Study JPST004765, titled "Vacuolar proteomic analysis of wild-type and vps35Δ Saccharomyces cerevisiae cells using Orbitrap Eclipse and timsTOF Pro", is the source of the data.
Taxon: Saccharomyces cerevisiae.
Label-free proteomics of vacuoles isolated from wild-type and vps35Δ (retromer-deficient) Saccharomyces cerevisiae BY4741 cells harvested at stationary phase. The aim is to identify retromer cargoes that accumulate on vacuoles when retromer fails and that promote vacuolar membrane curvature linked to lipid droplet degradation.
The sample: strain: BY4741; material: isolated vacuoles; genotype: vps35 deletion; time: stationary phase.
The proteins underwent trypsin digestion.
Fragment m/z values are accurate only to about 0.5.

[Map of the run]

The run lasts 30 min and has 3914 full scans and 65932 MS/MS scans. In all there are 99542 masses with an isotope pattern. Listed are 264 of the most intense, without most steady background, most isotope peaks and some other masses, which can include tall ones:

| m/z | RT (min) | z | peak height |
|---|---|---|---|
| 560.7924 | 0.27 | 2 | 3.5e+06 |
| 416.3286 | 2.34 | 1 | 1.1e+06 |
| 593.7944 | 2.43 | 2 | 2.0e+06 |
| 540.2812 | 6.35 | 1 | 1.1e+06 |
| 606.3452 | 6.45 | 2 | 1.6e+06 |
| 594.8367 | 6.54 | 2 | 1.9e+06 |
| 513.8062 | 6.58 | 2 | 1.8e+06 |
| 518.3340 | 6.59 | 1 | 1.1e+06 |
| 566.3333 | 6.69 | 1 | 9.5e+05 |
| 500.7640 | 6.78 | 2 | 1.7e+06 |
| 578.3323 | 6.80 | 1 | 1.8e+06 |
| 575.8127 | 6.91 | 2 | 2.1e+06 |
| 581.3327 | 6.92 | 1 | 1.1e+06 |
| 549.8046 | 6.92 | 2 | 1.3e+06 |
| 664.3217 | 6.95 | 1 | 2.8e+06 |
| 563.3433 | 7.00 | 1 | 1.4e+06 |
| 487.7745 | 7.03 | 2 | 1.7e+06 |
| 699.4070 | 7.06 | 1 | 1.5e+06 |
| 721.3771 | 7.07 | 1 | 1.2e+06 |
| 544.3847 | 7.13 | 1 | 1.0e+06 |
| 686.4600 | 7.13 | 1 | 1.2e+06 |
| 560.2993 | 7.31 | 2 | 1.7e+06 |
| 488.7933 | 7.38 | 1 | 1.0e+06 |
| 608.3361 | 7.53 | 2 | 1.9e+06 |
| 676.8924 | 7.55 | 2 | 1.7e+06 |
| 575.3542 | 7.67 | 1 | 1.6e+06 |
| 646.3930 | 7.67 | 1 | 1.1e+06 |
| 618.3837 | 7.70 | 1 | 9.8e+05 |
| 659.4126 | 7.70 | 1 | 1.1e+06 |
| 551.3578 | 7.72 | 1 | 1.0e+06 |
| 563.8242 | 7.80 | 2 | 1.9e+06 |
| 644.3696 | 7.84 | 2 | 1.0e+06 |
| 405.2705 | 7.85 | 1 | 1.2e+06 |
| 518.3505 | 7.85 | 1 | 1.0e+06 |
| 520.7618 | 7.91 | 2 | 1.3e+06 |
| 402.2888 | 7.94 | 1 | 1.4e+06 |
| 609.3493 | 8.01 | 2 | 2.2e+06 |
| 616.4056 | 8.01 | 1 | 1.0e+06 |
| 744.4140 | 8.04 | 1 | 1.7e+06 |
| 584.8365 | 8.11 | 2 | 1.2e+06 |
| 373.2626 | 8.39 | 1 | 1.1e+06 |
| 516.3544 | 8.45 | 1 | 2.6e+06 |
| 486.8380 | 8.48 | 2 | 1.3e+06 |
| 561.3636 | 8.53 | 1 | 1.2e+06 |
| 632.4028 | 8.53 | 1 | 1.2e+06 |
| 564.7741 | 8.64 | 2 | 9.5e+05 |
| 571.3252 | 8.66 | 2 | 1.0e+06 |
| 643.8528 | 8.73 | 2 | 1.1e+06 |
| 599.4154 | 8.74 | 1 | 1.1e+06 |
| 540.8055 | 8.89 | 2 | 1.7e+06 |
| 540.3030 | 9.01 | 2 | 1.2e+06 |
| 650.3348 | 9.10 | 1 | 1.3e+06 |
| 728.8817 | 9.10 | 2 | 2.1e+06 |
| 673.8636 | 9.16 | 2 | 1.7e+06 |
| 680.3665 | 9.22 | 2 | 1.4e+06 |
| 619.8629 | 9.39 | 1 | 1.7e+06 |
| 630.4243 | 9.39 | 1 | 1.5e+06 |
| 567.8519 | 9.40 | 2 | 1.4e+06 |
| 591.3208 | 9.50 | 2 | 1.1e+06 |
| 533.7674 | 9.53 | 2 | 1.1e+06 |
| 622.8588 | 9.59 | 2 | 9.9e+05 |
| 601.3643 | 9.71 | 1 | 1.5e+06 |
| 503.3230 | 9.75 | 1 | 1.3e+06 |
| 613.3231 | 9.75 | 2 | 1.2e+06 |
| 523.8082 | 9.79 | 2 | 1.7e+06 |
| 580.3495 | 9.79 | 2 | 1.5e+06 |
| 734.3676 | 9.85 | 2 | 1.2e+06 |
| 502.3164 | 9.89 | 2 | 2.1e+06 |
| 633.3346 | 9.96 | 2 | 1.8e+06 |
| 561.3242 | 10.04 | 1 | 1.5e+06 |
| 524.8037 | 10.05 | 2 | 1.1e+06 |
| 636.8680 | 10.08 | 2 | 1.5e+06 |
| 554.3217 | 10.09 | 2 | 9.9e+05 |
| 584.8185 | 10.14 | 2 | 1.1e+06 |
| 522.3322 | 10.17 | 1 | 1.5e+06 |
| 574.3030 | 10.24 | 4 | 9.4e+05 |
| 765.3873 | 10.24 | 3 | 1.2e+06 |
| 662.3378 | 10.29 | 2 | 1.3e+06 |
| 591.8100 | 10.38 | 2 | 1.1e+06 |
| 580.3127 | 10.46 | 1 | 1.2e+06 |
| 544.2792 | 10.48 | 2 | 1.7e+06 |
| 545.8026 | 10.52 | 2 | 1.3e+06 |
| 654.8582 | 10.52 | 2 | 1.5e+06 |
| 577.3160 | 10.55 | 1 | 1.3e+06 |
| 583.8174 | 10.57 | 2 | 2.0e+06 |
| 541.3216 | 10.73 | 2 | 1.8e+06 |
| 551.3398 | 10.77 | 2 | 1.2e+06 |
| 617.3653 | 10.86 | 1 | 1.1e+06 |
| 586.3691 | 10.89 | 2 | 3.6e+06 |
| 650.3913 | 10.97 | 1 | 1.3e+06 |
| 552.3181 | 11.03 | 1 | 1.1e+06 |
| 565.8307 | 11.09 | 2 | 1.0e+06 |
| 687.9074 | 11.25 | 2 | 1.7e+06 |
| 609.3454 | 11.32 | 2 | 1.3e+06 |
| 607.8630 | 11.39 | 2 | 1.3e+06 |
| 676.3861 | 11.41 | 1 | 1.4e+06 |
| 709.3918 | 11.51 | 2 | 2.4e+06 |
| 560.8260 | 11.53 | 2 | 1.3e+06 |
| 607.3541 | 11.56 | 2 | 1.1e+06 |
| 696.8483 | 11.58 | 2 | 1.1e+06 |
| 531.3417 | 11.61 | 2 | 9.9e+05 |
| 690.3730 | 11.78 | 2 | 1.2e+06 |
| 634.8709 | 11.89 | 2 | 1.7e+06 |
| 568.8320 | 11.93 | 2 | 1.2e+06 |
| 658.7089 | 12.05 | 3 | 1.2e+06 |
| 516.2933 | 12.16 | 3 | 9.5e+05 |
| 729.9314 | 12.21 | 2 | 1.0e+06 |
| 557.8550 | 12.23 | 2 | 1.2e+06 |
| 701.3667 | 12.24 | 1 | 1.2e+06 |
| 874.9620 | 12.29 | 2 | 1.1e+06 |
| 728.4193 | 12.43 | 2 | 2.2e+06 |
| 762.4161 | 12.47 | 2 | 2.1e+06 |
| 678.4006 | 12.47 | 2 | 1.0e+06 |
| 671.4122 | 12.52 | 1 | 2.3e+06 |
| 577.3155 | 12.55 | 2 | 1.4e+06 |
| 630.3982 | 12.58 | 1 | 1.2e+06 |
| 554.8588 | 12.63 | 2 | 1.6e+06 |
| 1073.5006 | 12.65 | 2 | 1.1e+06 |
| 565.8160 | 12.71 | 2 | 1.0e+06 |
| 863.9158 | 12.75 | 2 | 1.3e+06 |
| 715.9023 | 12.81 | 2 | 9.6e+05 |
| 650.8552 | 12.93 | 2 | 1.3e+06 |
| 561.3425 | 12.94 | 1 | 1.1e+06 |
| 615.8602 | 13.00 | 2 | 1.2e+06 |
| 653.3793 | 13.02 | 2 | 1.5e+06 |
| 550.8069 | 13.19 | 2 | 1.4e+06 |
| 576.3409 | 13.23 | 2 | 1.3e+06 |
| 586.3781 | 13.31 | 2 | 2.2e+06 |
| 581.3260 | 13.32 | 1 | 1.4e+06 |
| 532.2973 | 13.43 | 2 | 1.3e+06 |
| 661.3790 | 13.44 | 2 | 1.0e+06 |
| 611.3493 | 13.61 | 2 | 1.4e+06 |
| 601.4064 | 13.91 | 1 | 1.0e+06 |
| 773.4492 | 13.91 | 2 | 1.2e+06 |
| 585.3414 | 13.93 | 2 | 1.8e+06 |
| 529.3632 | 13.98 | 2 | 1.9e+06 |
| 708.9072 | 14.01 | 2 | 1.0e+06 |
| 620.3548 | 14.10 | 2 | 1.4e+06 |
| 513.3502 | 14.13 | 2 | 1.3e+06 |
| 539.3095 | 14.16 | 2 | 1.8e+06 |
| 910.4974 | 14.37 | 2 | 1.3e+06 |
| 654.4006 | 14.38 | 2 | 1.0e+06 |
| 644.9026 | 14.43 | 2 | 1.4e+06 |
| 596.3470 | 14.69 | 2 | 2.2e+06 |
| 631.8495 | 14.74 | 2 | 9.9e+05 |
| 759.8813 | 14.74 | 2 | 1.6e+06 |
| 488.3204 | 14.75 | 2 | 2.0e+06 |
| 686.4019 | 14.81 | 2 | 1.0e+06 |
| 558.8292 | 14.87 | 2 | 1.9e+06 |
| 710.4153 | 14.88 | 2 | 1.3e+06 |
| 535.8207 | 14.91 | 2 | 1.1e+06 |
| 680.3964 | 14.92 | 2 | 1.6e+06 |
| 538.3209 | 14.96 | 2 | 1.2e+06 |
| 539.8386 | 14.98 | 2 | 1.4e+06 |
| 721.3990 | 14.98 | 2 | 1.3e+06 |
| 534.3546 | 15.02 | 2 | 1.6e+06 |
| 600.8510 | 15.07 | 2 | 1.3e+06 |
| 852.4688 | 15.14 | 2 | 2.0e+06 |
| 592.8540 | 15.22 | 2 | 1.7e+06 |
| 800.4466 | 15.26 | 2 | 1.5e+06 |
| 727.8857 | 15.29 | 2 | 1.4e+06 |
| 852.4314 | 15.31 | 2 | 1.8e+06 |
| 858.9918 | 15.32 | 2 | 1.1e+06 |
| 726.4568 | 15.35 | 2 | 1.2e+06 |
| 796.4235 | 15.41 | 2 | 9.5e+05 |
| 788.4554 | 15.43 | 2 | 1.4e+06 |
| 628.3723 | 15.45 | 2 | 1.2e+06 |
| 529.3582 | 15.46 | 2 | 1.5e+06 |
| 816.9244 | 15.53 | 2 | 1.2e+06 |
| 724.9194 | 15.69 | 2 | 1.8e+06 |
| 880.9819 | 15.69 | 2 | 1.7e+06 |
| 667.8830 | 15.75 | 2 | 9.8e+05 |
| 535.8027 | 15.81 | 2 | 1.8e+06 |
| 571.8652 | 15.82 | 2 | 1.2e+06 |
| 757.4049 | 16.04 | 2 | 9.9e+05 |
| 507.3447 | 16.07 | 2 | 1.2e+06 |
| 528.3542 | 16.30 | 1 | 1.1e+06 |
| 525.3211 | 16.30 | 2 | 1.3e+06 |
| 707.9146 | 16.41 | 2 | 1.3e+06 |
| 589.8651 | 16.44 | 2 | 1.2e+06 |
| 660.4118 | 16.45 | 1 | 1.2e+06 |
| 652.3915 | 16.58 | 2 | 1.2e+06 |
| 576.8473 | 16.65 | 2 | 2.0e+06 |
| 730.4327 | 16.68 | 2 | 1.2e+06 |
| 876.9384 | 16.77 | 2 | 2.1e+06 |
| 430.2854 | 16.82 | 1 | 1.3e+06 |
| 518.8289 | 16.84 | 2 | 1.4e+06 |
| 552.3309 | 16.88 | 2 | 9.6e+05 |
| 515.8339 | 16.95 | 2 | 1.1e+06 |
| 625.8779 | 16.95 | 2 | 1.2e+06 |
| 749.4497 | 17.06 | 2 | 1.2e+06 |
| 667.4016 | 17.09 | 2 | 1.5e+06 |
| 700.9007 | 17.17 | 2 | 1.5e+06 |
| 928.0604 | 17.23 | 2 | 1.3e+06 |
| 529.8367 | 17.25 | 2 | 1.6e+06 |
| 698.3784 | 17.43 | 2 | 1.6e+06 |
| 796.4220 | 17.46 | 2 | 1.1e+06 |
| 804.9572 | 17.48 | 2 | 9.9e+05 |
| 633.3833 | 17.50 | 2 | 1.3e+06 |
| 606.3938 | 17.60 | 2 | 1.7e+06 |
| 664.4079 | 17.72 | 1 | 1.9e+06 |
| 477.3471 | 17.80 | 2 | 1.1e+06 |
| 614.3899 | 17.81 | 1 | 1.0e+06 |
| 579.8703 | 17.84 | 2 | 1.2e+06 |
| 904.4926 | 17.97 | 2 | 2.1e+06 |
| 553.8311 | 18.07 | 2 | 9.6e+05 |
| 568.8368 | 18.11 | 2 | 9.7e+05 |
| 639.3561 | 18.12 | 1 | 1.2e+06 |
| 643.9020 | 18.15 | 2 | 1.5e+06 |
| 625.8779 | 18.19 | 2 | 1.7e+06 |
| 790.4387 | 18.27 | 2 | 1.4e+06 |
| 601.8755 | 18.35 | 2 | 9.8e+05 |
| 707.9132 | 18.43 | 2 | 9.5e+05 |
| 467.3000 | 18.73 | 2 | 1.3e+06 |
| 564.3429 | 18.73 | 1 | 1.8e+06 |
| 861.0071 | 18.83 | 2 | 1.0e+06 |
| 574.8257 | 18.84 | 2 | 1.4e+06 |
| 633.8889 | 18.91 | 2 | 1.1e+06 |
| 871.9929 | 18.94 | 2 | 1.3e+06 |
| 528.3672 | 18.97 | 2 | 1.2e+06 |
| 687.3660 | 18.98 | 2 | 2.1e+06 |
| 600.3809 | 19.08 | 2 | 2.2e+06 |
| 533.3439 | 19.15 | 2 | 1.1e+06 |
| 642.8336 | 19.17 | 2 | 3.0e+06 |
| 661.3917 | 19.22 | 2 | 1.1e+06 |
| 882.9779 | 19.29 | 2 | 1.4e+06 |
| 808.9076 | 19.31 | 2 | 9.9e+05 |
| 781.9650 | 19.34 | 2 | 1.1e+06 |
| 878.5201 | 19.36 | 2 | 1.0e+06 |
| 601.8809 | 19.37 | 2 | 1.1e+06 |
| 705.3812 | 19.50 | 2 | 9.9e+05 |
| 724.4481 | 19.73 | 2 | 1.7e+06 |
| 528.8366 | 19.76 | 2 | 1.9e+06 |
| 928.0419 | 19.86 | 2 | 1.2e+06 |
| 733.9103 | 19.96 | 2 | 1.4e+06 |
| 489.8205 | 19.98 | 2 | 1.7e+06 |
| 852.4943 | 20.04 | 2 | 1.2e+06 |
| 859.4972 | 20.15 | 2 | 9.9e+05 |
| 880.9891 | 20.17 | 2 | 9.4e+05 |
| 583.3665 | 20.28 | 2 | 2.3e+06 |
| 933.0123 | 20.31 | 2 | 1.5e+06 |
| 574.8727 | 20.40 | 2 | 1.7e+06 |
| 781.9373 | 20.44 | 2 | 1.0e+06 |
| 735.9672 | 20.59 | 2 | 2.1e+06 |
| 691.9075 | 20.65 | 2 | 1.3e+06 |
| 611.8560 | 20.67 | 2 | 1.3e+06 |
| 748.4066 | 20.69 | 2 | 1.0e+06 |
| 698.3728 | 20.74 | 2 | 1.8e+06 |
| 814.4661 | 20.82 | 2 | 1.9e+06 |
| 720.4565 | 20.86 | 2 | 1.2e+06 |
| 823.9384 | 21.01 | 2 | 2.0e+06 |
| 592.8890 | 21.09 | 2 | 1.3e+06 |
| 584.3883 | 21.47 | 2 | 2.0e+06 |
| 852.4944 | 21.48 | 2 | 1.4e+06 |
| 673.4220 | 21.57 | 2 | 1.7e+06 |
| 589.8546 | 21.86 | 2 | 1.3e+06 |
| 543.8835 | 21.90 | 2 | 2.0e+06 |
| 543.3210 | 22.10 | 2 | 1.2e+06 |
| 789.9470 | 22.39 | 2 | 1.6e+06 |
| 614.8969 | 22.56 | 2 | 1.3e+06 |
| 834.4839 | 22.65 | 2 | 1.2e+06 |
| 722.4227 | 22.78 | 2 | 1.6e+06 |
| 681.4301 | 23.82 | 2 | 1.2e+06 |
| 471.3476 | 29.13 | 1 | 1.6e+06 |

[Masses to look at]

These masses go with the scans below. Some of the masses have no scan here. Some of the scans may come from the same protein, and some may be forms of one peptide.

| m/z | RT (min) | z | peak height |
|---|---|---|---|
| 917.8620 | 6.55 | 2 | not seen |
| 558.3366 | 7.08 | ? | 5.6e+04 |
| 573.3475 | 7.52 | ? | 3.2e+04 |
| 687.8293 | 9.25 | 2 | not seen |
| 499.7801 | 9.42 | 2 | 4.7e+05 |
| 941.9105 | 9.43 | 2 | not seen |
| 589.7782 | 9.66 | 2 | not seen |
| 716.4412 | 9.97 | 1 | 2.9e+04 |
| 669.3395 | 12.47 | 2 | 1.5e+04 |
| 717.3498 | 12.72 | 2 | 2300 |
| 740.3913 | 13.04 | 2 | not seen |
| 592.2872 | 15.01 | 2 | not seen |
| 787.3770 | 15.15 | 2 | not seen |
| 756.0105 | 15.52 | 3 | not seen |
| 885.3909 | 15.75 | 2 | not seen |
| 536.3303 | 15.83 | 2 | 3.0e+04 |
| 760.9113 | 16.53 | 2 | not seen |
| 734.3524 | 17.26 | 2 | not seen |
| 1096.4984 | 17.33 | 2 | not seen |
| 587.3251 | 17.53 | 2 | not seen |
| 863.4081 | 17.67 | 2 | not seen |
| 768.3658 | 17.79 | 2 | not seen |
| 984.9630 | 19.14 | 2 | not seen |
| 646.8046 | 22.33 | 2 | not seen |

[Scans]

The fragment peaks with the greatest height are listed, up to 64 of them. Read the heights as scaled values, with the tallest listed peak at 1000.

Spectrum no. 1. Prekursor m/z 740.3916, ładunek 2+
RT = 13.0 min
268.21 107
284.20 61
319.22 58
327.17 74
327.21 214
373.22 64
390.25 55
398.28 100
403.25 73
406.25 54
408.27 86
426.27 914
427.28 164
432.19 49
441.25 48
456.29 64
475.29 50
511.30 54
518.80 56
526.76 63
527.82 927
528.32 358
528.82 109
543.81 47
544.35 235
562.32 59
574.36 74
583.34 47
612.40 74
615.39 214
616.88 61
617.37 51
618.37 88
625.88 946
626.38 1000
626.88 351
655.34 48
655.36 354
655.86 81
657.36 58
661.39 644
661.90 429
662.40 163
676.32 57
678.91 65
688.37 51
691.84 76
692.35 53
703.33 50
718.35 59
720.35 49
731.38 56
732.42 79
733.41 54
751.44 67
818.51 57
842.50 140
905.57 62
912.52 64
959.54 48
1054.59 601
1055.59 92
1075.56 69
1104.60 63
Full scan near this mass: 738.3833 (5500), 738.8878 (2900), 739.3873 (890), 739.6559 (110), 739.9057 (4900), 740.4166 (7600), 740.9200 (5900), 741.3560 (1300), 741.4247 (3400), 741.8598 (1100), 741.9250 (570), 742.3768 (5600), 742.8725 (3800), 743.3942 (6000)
Peptide matches:
  SAAPVPDINAPQTAK (99%)
Protein: Polyamine transporter 2 (TPO2, P53283)
Ion assignments: y(3) +TAK (319.22), y(5) +PQ (544.35), y(6) +A (615.39), y(8) +IN (842.50), y(10) +PD (1054.59), y(10)(2+) (527.82), y(12)(2+) +PV (625.88), y(13)(2+) +A (661.39), b(4) (327.21), b(5) +V (426.27), b(8) +PDI (751.44), b(5)-H2O (408.27), a(5) (398.28), precursor-H2O(2+) (731.38), b(5) M+1 (427.28), y(10) M+1 (1055.59)

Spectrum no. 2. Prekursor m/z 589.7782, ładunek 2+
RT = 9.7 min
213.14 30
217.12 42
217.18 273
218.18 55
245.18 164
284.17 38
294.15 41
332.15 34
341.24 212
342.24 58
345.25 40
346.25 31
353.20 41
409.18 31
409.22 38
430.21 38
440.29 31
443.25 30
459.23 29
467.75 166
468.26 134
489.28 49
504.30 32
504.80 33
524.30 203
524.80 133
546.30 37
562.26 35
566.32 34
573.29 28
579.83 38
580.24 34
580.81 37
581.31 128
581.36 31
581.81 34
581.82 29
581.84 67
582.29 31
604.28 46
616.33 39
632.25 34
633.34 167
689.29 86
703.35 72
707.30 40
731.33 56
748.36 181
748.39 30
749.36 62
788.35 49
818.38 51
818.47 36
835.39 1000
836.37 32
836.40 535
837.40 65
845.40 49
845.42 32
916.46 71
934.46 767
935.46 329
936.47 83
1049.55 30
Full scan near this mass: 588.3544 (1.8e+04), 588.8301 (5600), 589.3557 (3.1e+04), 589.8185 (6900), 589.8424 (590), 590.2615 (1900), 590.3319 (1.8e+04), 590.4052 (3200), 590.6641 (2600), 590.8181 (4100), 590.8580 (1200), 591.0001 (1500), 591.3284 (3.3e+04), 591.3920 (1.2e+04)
Peptide matches:
  MLVSDEYHGK (99%)
Protein: Ergosterol biosynthesis protein 29 (ERG29, P40207)
Ion assignments: y(3) +HGK (341.24), y(4) +Y (504.30), y(5) +E (633.34), y(6) +D (748.36), y(7) +S (835.39), y(8) +V (934.46), y(8)(2+) (467.75), y(9)(2+) +L (524.30), b(2) +ML (245.18), b(5) +VSD (546.30), y(5)-NH3 (616.33), y(6)-NH3 (731.33), y(7)-NH3 (818.38), y(8)-H2O (916.46), a(2) (217.18), y(7) M+1 (836.37), y(8) M+1 (935.46)

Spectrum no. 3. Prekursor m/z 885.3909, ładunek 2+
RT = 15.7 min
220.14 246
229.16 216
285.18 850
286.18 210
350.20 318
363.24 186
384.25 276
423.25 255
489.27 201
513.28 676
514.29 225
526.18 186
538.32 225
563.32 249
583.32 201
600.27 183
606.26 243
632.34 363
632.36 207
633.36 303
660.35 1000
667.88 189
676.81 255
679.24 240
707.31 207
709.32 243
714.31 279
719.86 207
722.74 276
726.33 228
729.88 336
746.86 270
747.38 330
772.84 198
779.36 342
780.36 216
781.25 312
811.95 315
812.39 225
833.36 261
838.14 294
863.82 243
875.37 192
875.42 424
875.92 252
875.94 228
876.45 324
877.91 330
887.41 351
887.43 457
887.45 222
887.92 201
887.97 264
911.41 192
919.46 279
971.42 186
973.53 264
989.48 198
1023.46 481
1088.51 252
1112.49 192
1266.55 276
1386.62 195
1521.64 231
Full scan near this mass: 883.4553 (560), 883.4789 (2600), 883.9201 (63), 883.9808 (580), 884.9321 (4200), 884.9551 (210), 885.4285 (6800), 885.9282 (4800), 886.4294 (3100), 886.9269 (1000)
Peptide matches:
  FHVEFSPEDYENEK (90%)
Protein: Ergosterol biosynthesis protein 29 (ERG29, P40207)
Ion assignments: y(8) (1023.46), y(11) +EFS (1386.62), y(13)(2+) +HV (811.95), b(2) +FH (285.18), b(3) +V (384.25), b(4) +E (513.28), b(5) +F (660.35), b(6) +S (747.38), b(8) +PE (973.53), b(9) +D (1088.51), y(6)-H2O (779.36), a(5) (632.34), b(4) M+1 (514.29)

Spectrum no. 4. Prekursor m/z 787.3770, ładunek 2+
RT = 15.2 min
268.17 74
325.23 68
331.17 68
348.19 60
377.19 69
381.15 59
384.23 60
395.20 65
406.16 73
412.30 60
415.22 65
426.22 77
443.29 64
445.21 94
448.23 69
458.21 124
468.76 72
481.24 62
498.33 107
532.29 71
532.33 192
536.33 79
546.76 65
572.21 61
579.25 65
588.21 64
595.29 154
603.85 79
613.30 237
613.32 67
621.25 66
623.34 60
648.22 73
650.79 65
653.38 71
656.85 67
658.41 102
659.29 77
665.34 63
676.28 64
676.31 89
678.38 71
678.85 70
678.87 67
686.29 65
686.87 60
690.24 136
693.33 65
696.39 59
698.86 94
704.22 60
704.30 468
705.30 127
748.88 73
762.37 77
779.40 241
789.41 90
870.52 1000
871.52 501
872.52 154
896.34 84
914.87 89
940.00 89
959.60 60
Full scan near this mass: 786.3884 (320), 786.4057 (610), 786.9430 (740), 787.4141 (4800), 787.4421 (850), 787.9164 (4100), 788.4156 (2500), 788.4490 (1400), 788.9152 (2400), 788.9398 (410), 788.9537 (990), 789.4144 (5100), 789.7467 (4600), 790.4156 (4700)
Peptide matches:
  NSQDC(cam)VPLQWQAK (90%)
Protein: CDC5 pindle pole body anchor protein 1 (CSA1, Q06616)
Ion assignments: y(4) (532.33), y(7) +PLQ (870.52), b(4) (445.21), b(6) +C(cam)V (704.30), b(5)-NH3 (588.21), b(6)-H2O (686.29), b(8)-H2O (896.34), a(6) (676.31), b(6) M+1 (705.30), y(7) M+1 (871.52)

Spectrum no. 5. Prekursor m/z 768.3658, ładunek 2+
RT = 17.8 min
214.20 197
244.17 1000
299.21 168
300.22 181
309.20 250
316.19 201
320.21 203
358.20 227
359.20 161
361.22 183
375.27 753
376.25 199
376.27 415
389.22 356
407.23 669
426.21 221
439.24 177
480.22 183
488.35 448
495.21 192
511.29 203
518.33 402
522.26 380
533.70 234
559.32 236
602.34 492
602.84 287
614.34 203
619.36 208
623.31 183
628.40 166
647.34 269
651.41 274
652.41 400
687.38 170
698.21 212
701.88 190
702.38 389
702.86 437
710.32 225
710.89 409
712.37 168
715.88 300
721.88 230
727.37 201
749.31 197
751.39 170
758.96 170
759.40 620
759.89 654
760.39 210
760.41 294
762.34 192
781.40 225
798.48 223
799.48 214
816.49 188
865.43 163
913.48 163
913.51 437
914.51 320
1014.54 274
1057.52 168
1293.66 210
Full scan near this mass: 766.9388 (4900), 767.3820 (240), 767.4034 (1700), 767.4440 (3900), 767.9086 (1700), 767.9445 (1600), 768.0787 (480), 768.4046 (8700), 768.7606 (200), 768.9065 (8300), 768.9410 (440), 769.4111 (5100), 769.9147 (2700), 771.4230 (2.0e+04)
Peptide matches:
  DKYDTDFYILDK (99%)
Protein: Aspartate--tRNA ligase, cytoplasmic (DPS1, P04802)
Ion assignments: y(3) +LDK (375.27), y(4) +I (488.35), y(5) +Y (651.41), y(6) +F (798.48), y(7) +D (913.51), y(8) +T (1014.54), y(11)(2+) +KYD (710.89), b(2) +DK (244.17), b(3) +Y (407.23), b(4) +D (522.26), b(5) +T (623.31), y(3)-NH3 (358.20), y(6)-NH3 (781.40), b(3)-H2O (389.22), a(6) (710.32), precursor-H2O(2+) (759.40), y(3) M+1 (376.25), y(7) M+1 (914.51)

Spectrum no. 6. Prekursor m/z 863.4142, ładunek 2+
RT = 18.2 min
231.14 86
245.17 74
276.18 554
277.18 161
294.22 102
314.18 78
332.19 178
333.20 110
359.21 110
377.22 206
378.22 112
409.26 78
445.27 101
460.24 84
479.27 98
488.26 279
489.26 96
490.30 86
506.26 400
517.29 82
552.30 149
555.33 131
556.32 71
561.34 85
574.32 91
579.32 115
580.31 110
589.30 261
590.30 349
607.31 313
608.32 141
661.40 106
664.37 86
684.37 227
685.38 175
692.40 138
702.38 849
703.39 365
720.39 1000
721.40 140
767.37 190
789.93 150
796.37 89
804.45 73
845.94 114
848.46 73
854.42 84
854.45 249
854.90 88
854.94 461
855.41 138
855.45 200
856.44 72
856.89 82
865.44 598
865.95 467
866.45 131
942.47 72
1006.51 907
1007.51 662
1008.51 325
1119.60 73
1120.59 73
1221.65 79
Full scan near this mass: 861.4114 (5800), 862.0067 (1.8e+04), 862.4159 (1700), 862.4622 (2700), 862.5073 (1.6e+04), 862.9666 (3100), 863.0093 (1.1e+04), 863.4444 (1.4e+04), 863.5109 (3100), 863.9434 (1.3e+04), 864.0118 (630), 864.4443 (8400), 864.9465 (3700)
Peptide matches:
  FQTETIPLEDEEFK (99%)
Protein: Factor arrest protein 7 (FAR7, P43592)
Ion assignments: y(2) +FK (294.22), y(4) +EE (552.30), y(6) +ED (796.37), y(8) +PL (1006.51), y(9) +I (1119.60), y(13)(2+) (789.93), b(2) +FQ (276.18), b(3) +T (377.22), b(4) +E (506.26), b(5) +T (607.31), b(6) +I (720.39), b(3)-H2O (359.21), b(4)-H2O (488.26), b(5)-H2O (589.30), b(5)-NH3 (590.30), b(6)-H2O (702.38), a(5) (579.32), a(6) (692.40), precursor-H2O(2+) (854.45), b(5) M+1 (608.32), b(6)-H2O M+1 (703.39), b(6) M+1 (721.40), y(8) M+1 (1007.51)

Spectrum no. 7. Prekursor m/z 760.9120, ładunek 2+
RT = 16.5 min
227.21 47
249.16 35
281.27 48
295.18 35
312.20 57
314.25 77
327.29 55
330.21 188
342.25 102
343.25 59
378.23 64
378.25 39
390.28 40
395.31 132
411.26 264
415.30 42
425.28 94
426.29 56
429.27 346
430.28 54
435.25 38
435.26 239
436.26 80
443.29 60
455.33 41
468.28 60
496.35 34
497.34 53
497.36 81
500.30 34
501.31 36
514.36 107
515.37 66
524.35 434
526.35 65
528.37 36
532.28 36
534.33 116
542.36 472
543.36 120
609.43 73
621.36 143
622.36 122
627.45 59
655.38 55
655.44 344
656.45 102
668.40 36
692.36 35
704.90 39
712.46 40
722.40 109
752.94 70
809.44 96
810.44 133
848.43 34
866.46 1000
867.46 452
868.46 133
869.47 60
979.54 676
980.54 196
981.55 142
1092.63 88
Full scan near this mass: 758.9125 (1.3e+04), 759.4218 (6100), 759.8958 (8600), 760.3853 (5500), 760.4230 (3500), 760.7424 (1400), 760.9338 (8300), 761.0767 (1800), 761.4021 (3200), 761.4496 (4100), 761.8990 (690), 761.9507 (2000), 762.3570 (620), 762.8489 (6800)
Peptide matches:
  LVESLLGSTSVGSGSK (99%)
Protein: Uracil-DNA glycosylase (UNG1, P12887)
Ion assignments: y(4) (378.23), y(5) +G (435.26), y(6) +V (534.33), y(7) +S (621.36), y(8) +T (722.40), y(9) +S (809.44), y(10) +G (866.46), y(11) +L (979.54), y(12) +L (1092.63), b(3) +LVE (342.25), b(4) +S (429.27), b(5) +L (542.36), b(6) +L (655.44), b(7) +G (712.46), y(10)-H2O (848.43), b(4)-H2O (411.26), b(5)-H2O (524.35), a(3) (314.25), a(5) (514.36), a(6) (627.45), b(4) M+1 (430.28), y(5) M+1 (436.26), b(5) M+1 (543.36), b(6) M+1 (656.45), y(10) M+1 (867.46), y(11) M+1 (980.54)

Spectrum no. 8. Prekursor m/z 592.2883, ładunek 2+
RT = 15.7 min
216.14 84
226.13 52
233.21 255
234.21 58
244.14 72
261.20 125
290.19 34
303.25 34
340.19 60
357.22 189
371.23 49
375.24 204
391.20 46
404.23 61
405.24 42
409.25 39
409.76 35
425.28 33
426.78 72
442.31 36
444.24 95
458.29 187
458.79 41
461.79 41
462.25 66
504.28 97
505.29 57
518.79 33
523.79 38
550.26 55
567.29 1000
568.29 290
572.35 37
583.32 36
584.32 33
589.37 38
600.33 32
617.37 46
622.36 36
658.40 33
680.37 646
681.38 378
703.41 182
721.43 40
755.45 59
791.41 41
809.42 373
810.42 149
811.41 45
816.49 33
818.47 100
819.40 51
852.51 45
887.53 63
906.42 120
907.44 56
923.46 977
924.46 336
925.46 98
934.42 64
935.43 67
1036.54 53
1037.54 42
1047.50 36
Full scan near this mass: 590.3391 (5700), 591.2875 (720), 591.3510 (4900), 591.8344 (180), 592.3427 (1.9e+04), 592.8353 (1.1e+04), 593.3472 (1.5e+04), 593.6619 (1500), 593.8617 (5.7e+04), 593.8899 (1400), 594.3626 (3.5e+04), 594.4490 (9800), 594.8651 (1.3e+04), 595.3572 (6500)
Peptide matches:
  FLNELYNDR (99%)
Protein: Vacuolar morphogenesis protein 7 (VAM7, P32912)
Ion assignments: y(2) +DR (290.19), y(3) +N (404.23), y(4) +Y (567.29), y(5) +L (680.37), y(6) +E (809.42), y(7) +N (923.46), y(7)(2+) (462.25), y(8) +L (1036.54), y(8)(2+) (518.79), b(2) +FL (261.20), b(3) +N (375.24), b(4) +E (504.28), b(5) +L (617.37), y(4)-NH3 (550.26), y(6)-H2O (791.41), y(7)-NH3 (906.42), b(3)-H2O (357.22), b(5)-NH3 (600.33), a(2) (233.21), a(5) (589.37), precursor-H2O(2+) (583.32), y(4) M+1 (568.29), y(5) M+1 (681.38), y(6) M+1 (810.42), y(7)-NH3 M+1 (907.44), y(7) M+1 (924.46), y(8) M+1 (1037.54)

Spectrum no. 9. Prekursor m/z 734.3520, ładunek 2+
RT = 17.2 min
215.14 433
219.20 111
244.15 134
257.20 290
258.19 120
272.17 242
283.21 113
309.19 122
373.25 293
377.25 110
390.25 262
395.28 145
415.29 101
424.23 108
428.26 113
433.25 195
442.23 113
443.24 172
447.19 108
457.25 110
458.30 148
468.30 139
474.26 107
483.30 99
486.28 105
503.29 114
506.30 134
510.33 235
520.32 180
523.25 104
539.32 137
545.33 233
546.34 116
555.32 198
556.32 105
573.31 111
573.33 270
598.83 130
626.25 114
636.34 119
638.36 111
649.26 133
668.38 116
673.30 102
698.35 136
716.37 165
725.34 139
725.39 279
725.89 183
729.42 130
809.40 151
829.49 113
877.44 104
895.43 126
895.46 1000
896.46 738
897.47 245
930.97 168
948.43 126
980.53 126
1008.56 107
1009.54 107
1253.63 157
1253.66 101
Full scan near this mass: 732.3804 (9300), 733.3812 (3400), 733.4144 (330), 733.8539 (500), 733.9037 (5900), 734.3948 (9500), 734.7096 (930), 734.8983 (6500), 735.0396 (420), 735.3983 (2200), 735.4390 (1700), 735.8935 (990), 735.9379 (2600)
Peptide matches:
  DVGSTIPYDFPEK (99%)
Protein: Vacuolar morphogenesis protein 7 (VAM7, P32912)
Ion assignments: y(3) +PEK (373.25), y(4) +F (520.32), y(7) +PYD (895.46), y(8) +I (1008.56), y(10)(2+) +ST (598.83), y(11) +G (1253.63), b(2) +DV (215.14), b(3) +G (272.17), b(6) +STI (573.33), b(9) +PYD (948.43), y(4)-NH3 (503.29), y(7)-H2O (877.44), b(5)-H2O (442.23), a(3) (244.15), a(6) (545.33), b(6)-H2O or y(9)(2+) (555.32), precursor-H2O(2+) (725.39), y(7) M+1 (896.46)

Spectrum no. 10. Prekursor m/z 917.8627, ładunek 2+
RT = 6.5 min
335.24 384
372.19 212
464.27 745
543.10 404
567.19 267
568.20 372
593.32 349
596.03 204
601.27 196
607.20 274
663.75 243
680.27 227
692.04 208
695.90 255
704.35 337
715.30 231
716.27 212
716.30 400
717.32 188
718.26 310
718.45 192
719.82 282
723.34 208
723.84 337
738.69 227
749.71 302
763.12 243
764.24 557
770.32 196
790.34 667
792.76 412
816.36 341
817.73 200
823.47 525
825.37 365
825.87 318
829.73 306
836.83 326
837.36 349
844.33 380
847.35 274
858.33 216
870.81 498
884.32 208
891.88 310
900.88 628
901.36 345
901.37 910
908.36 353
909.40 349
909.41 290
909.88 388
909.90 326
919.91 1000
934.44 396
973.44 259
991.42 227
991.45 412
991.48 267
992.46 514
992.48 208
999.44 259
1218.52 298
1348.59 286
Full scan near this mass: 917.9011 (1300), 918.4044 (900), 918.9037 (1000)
Peptide matches:
  GQADDNNEGPDEEESTK (99%)
Protein: DASH complex subunit ASK1 (ASK1, P35734)
Ion assignments: y(3) +STK (335.24), y(4) +E (464.27), y(5) +E (593.32), y(7) +DE (837.36), y(8) +P (934.44), y(9) +G (991.45), y(12) +NNE (1348.59), y(15)(2+) +ADD (825.37), b(4) (372.19), b(6) +DN (601.27), b(7) +N (715.30), b(8) +E (844.33), b(9) +G (901.37), y(9)-H2O (973.44), y(13)-H2O(2+) (723.34), b(9)-NH3 (884.32)

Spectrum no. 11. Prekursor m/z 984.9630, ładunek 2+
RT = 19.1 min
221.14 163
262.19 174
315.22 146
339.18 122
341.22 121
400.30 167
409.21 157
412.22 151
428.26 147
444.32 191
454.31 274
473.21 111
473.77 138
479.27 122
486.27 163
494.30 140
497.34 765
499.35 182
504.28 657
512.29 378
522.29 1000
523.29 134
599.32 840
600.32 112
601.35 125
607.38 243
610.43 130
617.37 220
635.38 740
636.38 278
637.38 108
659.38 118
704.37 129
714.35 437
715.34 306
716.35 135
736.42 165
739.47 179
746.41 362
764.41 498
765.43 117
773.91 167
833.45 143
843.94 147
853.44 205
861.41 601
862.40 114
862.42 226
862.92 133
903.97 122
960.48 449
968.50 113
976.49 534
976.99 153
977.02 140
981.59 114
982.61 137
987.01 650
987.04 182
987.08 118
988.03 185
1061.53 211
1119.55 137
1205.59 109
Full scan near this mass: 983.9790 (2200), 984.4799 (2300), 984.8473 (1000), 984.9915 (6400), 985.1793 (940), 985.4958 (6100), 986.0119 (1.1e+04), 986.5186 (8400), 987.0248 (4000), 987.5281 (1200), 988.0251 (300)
Peptide matches:
  YTGSLLESGTVFDSSYSR (99%)
Protein: Peptidyl-prolyl cis-trans isomerase FPR2 (FPR2, P32472)
Ion assignments: y(2) +SR (262.19), y(4) +SY (512.29), y(5) +S (599.32), y(6) +D (714.35), y(7) +F (861.41), y(8) +V (960.48), y(9) +T (1061.53), y(11) +SG (1205.59), b(4) (409.21), b(5) +L (522.29), b(6) +L (635.38), b(7) +E (764.41), b(5)-H2O (504.28), b(6)-H2O (617.37), b(7)-H2O (746.41), b(8)-H2O (833.45), a(6) (607.38), a(7) (736.42), a(5) or y(4)-H2O (494.30), b(5) M+1 (523.29), y(5) M+1 (600.32), b(6) M+1 (636.38), b(7) M+1 (765.43), y(7) M+1 (862.40)

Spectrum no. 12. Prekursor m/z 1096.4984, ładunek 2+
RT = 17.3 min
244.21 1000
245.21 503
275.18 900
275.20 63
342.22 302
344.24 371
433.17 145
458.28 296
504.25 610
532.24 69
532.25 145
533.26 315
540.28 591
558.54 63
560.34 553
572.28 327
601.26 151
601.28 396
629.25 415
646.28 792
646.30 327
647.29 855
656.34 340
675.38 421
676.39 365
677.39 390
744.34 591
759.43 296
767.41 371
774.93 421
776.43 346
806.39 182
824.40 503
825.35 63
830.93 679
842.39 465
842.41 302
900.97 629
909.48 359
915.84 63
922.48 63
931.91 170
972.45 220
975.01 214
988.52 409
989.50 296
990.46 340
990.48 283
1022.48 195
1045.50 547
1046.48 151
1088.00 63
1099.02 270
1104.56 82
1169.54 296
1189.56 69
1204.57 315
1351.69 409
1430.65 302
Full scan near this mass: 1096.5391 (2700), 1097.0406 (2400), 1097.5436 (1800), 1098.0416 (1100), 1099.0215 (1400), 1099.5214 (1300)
Peptide matches: unassigned

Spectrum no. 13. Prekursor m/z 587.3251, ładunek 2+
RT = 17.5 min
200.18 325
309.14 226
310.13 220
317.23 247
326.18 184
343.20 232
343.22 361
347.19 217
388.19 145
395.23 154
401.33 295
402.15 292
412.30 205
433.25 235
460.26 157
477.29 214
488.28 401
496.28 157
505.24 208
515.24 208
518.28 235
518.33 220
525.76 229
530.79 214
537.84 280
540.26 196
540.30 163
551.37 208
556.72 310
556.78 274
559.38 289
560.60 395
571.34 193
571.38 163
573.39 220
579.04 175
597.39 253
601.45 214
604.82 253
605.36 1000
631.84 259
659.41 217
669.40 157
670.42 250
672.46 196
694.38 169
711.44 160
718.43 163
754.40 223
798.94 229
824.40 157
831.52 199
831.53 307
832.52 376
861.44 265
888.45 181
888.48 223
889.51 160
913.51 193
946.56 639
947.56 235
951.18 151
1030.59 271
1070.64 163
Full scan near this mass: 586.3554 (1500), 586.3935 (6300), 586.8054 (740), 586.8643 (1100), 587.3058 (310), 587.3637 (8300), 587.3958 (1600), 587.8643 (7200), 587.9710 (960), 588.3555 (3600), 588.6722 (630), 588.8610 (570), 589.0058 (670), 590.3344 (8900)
Peptide matches:
  NIDILSGSLNK (99%)
Protein: Factor arrest protein 7 (FAR7, P43592)
Ion assignments: y(5) (518.28), y(6) +S (605.36), y(7) +L (718.43), y(8) +I (831.53), y(9) +D (946.56), b(3) +NID (343.22), b(9) (913.51), b(3)-NH3 (326.18), b(5)-H2O (551.37), a(2) (200.18), y(9) M+1 (947.56)

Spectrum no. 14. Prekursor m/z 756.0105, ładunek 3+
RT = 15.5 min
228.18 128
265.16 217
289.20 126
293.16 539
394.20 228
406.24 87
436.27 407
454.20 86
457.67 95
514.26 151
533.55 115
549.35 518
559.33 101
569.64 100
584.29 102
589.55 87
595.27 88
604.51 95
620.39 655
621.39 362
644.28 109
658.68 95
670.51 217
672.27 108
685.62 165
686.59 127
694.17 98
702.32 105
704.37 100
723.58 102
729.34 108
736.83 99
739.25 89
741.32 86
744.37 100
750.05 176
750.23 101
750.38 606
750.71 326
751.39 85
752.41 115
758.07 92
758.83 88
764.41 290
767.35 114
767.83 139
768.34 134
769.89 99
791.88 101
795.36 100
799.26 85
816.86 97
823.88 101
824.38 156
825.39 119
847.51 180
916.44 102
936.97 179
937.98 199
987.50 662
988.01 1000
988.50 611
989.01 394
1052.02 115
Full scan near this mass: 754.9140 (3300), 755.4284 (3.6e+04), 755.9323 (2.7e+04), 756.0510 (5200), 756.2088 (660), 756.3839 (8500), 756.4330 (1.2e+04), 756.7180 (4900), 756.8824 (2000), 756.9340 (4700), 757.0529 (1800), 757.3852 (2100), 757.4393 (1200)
Peptide matches:
  YETSEEPHDTTENIALFNR (99%)
Protein: Factor arrest protein 7 (FAR7, P43592)
Ion assignments: y(2) +NR (289.20), y(3) +F (436.27), y(4) +L (549.35), y(5) +A (620.39), y(7) +NI (847.51), y(13)(2+) (764.41), y(16)(2+) +SEE (936.97), y(17)(2+) +T (987.50), y(18)(2+) +E (1052.02), b(2) +YE (293.16), b(3) +T (394.20), b(6) +SEE (739.25), b(10)(2+) (595.27), b(13)(2+) +TEN (767.35), b(14)(2+) +I (823.88), a(2) (265.16), precursor-H2O(3+) (750.38)

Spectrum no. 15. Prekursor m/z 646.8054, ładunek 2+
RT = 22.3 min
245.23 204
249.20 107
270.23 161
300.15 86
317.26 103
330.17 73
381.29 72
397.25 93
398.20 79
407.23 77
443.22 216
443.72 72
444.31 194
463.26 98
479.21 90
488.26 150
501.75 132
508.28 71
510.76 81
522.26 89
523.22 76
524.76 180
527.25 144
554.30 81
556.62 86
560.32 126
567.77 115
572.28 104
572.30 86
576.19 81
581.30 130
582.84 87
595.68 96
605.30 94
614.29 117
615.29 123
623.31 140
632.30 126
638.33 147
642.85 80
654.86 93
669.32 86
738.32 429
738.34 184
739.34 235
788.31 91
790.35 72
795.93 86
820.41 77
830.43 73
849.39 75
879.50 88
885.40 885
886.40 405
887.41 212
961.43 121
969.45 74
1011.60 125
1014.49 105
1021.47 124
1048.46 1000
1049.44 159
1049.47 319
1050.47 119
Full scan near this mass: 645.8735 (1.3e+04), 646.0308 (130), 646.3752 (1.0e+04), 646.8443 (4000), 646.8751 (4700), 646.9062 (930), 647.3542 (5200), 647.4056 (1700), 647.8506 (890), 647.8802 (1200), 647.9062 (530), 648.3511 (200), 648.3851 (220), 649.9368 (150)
Compared with scan 5, this peptide measures about 243.12 Da lighter. Recurring here: that scan's b(3), b(4) and b(5). Shifted by that mass: that scan's y(4) to 245.23 (y(2) here).
Peptide matches:
  DKYDTDFYIL (99%)
Protein: Aspartate--tRNA ligase, cytoplasmic (DPS1, P04802)
Ion assignments: y(2) +IL (245.23), y(7) (886.40), y(8) +Y (1049.47), b(3) +DKY (407.23), b(4) +D (522.26), b(5) +T (623.31), b(6) +D (738.32), b(7) +F (885.40), b(8) +Y (1048.46), b(5)-H2O (605.30), y(7) M+1 (887.41), y(8) M+1 (1050.47)

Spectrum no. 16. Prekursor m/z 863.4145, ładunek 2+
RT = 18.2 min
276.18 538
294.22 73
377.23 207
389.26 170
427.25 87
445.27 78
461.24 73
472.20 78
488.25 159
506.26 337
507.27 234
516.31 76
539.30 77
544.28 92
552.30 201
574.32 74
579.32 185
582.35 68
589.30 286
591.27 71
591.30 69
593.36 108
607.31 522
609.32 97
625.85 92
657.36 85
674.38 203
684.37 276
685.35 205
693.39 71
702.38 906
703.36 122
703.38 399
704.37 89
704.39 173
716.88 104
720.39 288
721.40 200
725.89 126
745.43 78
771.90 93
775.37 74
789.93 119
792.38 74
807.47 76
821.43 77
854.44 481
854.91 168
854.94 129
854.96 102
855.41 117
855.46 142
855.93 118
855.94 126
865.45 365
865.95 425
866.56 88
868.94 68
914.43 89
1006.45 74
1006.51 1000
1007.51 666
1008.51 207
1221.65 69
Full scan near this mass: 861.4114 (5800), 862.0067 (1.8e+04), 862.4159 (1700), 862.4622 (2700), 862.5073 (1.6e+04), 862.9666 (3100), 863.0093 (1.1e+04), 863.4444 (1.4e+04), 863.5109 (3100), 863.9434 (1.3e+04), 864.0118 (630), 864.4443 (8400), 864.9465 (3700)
Same precursor as scan 6 and at about the same time. Shared peaks include scan 6's b(3), b(4), b(5), b(6), y(2), y(4), y(8) and y(13)(2+).
Peptide matches:
  FQTETIPLEDEEFK (99%)
Protein: Factor arrest protein 7 (FAR7, P43592)
Ion assignments: y(2) +FK (294.22), y(4) +EE (552.30), y(8) (1006.51), y(12)(2+) (725.89), y(13)(2+) +Q (789.93), b(2) +FQ (276.18), b(3) +T (377.23), b(4) +E (506.26), b(5) +T (607.31), b(6) +I (720.39), b(4)-H2O (488.25), b(5)-H2O (589.30), b(6)-H2O (702.38), a(5) (579.32), precursor-H2O(2+) (854.44), y(8) M+1 (1007.51)

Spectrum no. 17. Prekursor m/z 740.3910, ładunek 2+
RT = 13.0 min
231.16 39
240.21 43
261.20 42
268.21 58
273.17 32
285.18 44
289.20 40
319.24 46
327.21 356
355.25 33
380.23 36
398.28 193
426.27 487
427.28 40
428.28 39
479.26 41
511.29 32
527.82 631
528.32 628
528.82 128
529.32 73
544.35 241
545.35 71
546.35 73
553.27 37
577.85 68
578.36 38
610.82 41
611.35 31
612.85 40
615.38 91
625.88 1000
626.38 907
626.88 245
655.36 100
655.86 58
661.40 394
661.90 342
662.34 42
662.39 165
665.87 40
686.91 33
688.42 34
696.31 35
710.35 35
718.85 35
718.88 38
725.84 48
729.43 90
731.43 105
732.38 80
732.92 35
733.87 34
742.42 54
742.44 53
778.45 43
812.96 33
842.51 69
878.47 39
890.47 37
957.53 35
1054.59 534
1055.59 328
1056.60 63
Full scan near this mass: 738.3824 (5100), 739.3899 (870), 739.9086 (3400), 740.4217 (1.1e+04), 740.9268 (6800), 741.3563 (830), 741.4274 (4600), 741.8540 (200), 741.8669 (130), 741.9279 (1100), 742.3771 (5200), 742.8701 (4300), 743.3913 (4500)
Same precursor as scan 1 and at about the same time. The peaks in common include scan 1's y(3), y(5), y(6), y(8), y(10), y(10)(2+), y(12)(2+) and y(13)(2+).
Peptide matches:
  SAAPVPDINAPQTAK (99%)
Protein: Polyamine transporter 2 (TPO2, P53283)
Ion assignments: y(3) +TAK (319.24), y(5) +PQ (544.35), y(6) +A (615.38), y(7) +N (729.43), y(8) +I (842.51), y(9) +D (957.53), y(9)(2+) (479.26), y(10) +P (1054.59), y(10)(2+) (527.82), y(12)(2+) +PV (625.88), y(13)(2+) +A (661.40), b(4) (327.21), b(5) +V (426.27), a(5) (398.28), precursor-H2O(2+) (731.43), b(5) M+1 (427.28), y(5) M+1 (545.35), y(10) M+1 (1055.59)

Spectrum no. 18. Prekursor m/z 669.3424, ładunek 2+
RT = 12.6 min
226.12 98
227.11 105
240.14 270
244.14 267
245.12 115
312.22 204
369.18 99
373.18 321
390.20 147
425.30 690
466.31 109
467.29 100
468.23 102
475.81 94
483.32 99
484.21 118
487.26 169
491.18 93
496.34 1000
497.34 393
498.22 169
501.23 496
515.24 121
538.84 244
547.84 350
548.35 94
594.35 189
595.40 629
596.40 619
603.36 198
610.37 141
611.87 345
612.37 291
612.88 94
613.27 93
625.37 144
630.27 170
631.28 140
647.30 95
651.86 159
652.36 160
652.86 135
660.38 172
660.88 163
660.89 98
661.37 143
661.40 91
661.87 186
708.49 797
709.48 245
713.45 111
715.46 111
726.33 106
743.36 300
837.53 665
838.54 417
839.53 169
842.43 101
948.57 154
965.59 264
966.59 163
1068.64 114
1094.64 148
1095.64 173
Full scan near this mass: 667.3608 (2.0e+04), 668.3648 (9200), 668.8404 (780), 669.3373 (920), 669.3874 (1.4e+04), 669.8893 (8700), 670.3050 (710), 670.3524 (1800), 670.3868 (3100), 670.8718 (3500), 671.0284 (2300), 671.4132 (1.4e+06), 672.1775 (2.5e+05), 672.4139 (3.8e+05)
Peptide matches:
  DQEQELVALHR (99%)
Protein: Vacuolar morphogenesis protein 7 (VAM7, P32912)
Ion assignments: y(2) +HR (312.22), y(3) +L (425.30), y(4) +A (496.34), y(5) +V (595.40), y(6) +L (708.49), y(7) +E (837.53), y(8) +Q (965.59), y(9) +E (1094.64), y(9)(2+) (547.84), y(10)(2+) +Q (611.87), b(2) +DQ (244.14), b(3) +E (373.18), b(4) +Q (501.23), b(5) +E (630.27), b(6) +L (743.36), b(7) +V (842.43), y(8)-NH3 (948.57), b(2)-H2O (226.12), b(2)-NH3 (227.11), b(4)-NH3 (484.21), b(6)-NH3 (726.33), b(4)-H2O or y(8)(2+) (483.32), precursor-H2O(2+) (660.38), y(4) M+1 (497.34), y(6) M+1 (709.48), y(7) M+1 (838.54), y(8) M+1 (966.59)

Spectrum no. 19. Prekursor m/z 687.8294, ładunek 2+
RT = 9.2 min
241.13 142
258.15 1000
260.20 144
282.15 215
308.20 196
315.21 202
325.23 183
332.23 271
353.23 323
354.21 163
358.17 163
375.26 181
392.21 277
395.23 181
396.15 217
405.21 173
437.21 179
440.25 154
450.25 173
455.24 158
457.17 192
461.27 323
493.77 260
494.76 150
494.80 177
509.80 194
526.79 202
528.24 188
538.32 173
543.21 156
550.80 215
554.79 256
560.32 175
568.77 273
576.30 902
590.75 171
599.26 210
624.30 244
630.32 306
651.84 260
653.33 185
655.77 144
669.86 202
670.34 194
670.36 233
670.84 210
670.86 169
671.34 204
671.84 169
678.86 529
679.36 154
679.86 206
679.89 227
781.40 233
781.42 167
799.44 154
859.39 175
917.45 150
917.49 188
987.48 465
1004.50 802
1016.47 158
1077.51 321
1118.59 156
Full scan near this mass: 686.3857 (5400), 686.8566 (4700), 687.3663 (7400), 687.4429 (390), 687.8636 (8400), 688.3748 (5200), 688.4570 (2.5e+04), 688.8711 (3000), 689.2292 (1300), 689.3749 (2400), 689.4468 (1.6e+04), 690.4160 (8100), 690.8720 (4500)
Peptide matches:
  EQLSNNLDENAK (99%)
Protein: Factor arrest protein 7 (FAR7, P43592)
Ion assignments: y(3) +NAK (332.23), y(4) +E (461.27), y(5) +D (576.30), y(8) +NNL (917.49), y(9) +S (1004.50), b(2) +EQ (258.15), b(7) (799.44), y(3)-NH3 (315.21), y(9)-NH3 (987.48), b(2)-NH3 (241.13), b(3)-H2O (353.23), b(4)-H2O (440.25), b(7)-H2O (781.40), precursor-H2O(2+) (678.86)

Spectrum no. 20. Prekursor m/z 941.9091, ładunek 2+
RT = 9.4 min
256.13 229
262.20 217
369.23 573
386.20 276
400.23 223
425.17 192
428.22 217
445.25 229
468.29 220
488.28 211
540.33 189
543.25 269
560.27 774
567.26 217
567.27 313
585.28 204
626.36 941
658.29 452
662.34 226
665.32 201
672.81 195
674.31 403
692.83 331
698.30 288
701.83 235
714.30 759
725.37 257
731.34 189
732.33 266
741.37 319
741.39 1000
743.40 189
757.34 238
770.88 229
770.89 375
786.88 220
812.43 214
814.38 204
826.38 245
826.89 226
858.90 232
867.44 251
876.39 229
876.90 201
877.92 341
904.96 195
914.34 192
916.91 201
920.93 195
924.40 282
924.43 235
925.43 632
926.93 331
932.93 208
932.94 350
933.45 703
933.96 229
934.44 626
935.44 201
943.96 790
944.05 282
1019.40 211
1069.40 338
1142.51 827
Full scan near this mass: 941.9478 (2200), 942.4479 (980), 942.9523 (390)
Peptide matches:
  QSQTDNGPNEADSAVHVN (99%)
Protein: DASH complex subunit ASK1 (ASK1, P35734)
Ion assignments: y(3) +HVN (369.23), y(4) +V (468.29), y(6) +SA (626.36), y(7) +D (741.39), y(8) +A (812.43), y(13)(2+) (662.34), y(17)(2+) (877.92), b(4) (445.25), b(5) +D (560.27), b(6) +N (674.31), b(7) +G (731.34), b(11) (1142.51), b(4)-NH3 (428.22), b(5)-NH3 (543.25), b(7)-NH3 (714.30), b(9)-NH3 (925.43), b(9)-H2O or y(9)-NH3 (924.40), precursor-H2O(2+) (932.94)

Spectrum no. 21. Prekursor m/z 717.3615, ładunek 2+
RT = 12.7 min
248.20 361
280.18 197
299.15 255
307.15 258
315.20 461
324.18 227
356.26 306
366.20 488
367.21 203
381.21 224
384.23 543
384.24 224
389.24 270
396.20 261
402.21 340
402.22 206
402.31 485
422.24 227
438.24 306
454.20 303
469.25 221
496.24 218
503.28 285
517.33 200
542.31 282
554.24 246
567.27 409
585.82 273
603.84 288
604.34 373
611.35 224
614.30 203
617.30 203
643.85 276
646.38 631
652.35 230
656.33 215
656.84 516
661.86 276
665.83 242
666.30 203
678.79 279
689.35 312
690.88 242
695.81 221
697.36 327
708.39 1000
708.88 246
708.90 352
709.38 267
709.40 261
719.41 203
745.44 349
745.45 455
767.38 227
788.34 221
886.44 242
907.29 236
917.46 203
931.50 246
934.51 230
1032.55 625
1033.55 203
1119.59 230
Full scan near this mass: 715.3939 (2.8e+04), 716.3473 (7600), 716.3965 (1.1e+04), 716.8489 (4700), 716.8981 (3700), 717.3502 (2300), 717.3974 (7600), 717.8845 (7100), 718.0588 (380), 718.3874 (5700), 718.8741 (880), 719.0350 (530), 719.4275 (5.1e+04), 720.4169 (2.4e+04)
Peptide matches:
  LNSSTGEVEDALAK (99%)
Protein: Repressor of RNA polymerase III transcription MAF1 (MAF1, P41910)
Ion assignments: y(4) (402.31), y(5) +D (517.33), y(6) +E (646.38), y(7) +V (745.45), y(9) +GE (931.50), y(10) +T (1032.55), y(11) +S (1119.59), y(12)(2+) +S (603.84), b(3) +LNS (315.20), b(5) +ST (503.28), b(7) +GE (689.35), b(8) +V (788.34), b(9) +E (917.46), b(4)-H2O (384.24), b(6)-H2O (542.31), precursor-H2O(2+) (708.39), y(10) M+1 (1033.55)

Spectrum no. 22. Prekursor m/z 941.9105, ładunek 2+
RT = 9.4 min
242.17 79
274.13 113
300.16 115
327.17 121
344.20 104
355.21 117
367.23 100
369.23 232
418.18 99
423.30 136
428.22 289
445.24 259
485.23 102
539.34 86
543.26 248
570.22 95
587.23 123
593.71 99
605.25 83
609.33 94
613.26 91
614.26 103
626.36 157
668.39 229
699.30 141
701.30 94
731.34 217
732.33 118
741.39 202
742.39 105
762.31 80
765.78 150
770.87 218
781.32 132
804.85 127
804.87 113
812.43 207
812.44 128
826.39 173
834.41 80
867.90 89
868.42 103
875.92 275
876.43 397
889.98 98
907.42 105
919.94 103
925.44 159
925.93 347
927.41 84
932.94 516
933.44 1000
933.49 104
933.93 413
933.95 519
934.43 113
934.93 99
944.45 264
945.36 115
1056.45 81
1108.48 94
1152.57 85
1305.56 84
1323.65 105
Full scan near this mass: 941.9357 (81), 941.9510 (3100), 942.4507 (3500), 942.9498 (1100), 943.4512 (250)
Same precursor as scan 20 and at about the same time. Recurring here: scan 20's b(4), b(7), y(3), y(6), y(7) and y(8).
Peptide matches:
  QSQTDNGPNEADSAVHVN (99%)
Protein: DASH complex subunit ASK1 (ASK1, P35734)
Ion assignments: y(3) +HVN (369.23), y(5) +AV (539.34), y(6) +S (626.36), y(7) +D (741.39), y(8) +A (812.43), y(11) +PNE (1152.57), y(13) +NG (1323.65), y(16)(2+) +QTD (834.41), b(3) +QSQ (344.20), b(4) +T (445.24), b(7) +DNG (731.34), y(6)-NH3 (609.33), b(3)-NH3 (327.17), b(4)-NH3 (428.22), b(5)-NH3 (543.26), b(9)-NH3 (925.44), precursor-H2O(2+) (932.94), b(7) M+1 (732.33), y(7) M+1 (742.39)

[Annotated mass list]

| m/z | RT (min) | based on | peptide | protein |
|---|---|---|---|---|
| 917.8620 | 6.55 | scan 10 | GQADDNNEGPDEEESTK | ASK1 |
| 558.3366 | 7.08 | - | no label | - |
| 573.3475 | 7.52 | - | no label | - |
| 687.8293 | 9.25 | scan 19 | EQLSNNLDENAK | FAR7 |
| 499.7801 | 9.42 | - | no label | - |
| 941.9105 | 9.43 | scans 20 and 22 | QSQTDNGPNEADSAVHVN | ASK1 |
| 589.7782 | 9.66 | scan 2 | MLVSDEYHGK | ERG29 |
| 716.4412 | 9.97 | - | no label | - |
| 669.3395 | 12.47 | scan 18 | DQEQELVALHR | VAM7 |
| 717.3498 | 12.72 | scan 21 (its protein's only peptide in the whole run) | LNSSTGEVEDALAK | MAF1 (rests on one peptide) |
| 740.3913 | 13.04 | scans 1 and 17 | SAAPVPDINAPQTAK | TPO2 |
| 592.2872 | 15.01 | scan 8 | FLNELYNDR | VAM7 |
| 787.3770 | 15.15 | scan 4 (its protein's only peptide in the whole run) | NSQDC(cam)VPLQWQAK | CSA1 (rests on one peptide) |
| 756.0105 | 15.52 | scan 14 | YETSEEPHDTTENIALFNR | FAR7 |
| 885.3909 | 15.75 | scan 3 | FHVEFSPEDYENEK | ERG29 |
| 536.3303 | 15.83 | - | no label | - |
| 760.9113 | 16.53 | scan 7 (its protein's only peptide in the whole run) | LVESLLGSTSVGSGSK | UNG1 (rests on one peptide) |
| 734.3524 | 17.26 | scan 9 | DVGSTIPYDFPEK | VAM7 |
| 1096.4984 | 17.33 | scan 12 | no label | - |
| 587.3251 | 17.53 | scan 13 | NIDILSGSLNK | FAR7 |
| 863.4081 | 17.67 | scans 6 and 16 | FQTETIPLEDEEFK | FAR7 |
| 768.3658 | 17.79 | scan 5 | DKYDTDFYILDK | DPS1 |
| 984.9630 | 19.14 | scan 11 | YTGSLLESGTVFDSSYSR | FPR2 |
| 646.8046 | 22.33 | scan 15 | DKYDTDFYIL | DPS1 |

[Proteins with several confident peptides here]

- Scans 2 and 3: 2 peptides of Ergosterol biosynthesis protein 29 (ERG29, P40207). These scans cover residues 83-92 and 142-155 of its 237 residues.
- Scans 5 and 15: 2 peptides of Aspartate--tRNA ligase, cytoplasmic (DPS1, P04802). These scans cover residues 436-447 of its 557 residues.
- Scans 6, 13, 14, 16 and 19: 4 peptides of Factor arrest protein 7 (FAR7, P43592). These scans cover residues 59-88, 102-113 and 179-192 of its 221 residues.
- Scans 8, 9 and 18: 3 peptides of Vacuolar morphogenesis protein 7 (VAM7, P32912). These scans cover residues 55-67, 95-103 and 255-265 of its 316 residues.
- Scans 10, 20 and 22: 2 peptides of DASH complex subunit ASK1 (ASK1, P35734). These scans cover residues 106-123 and 261-277 of its 292 residues.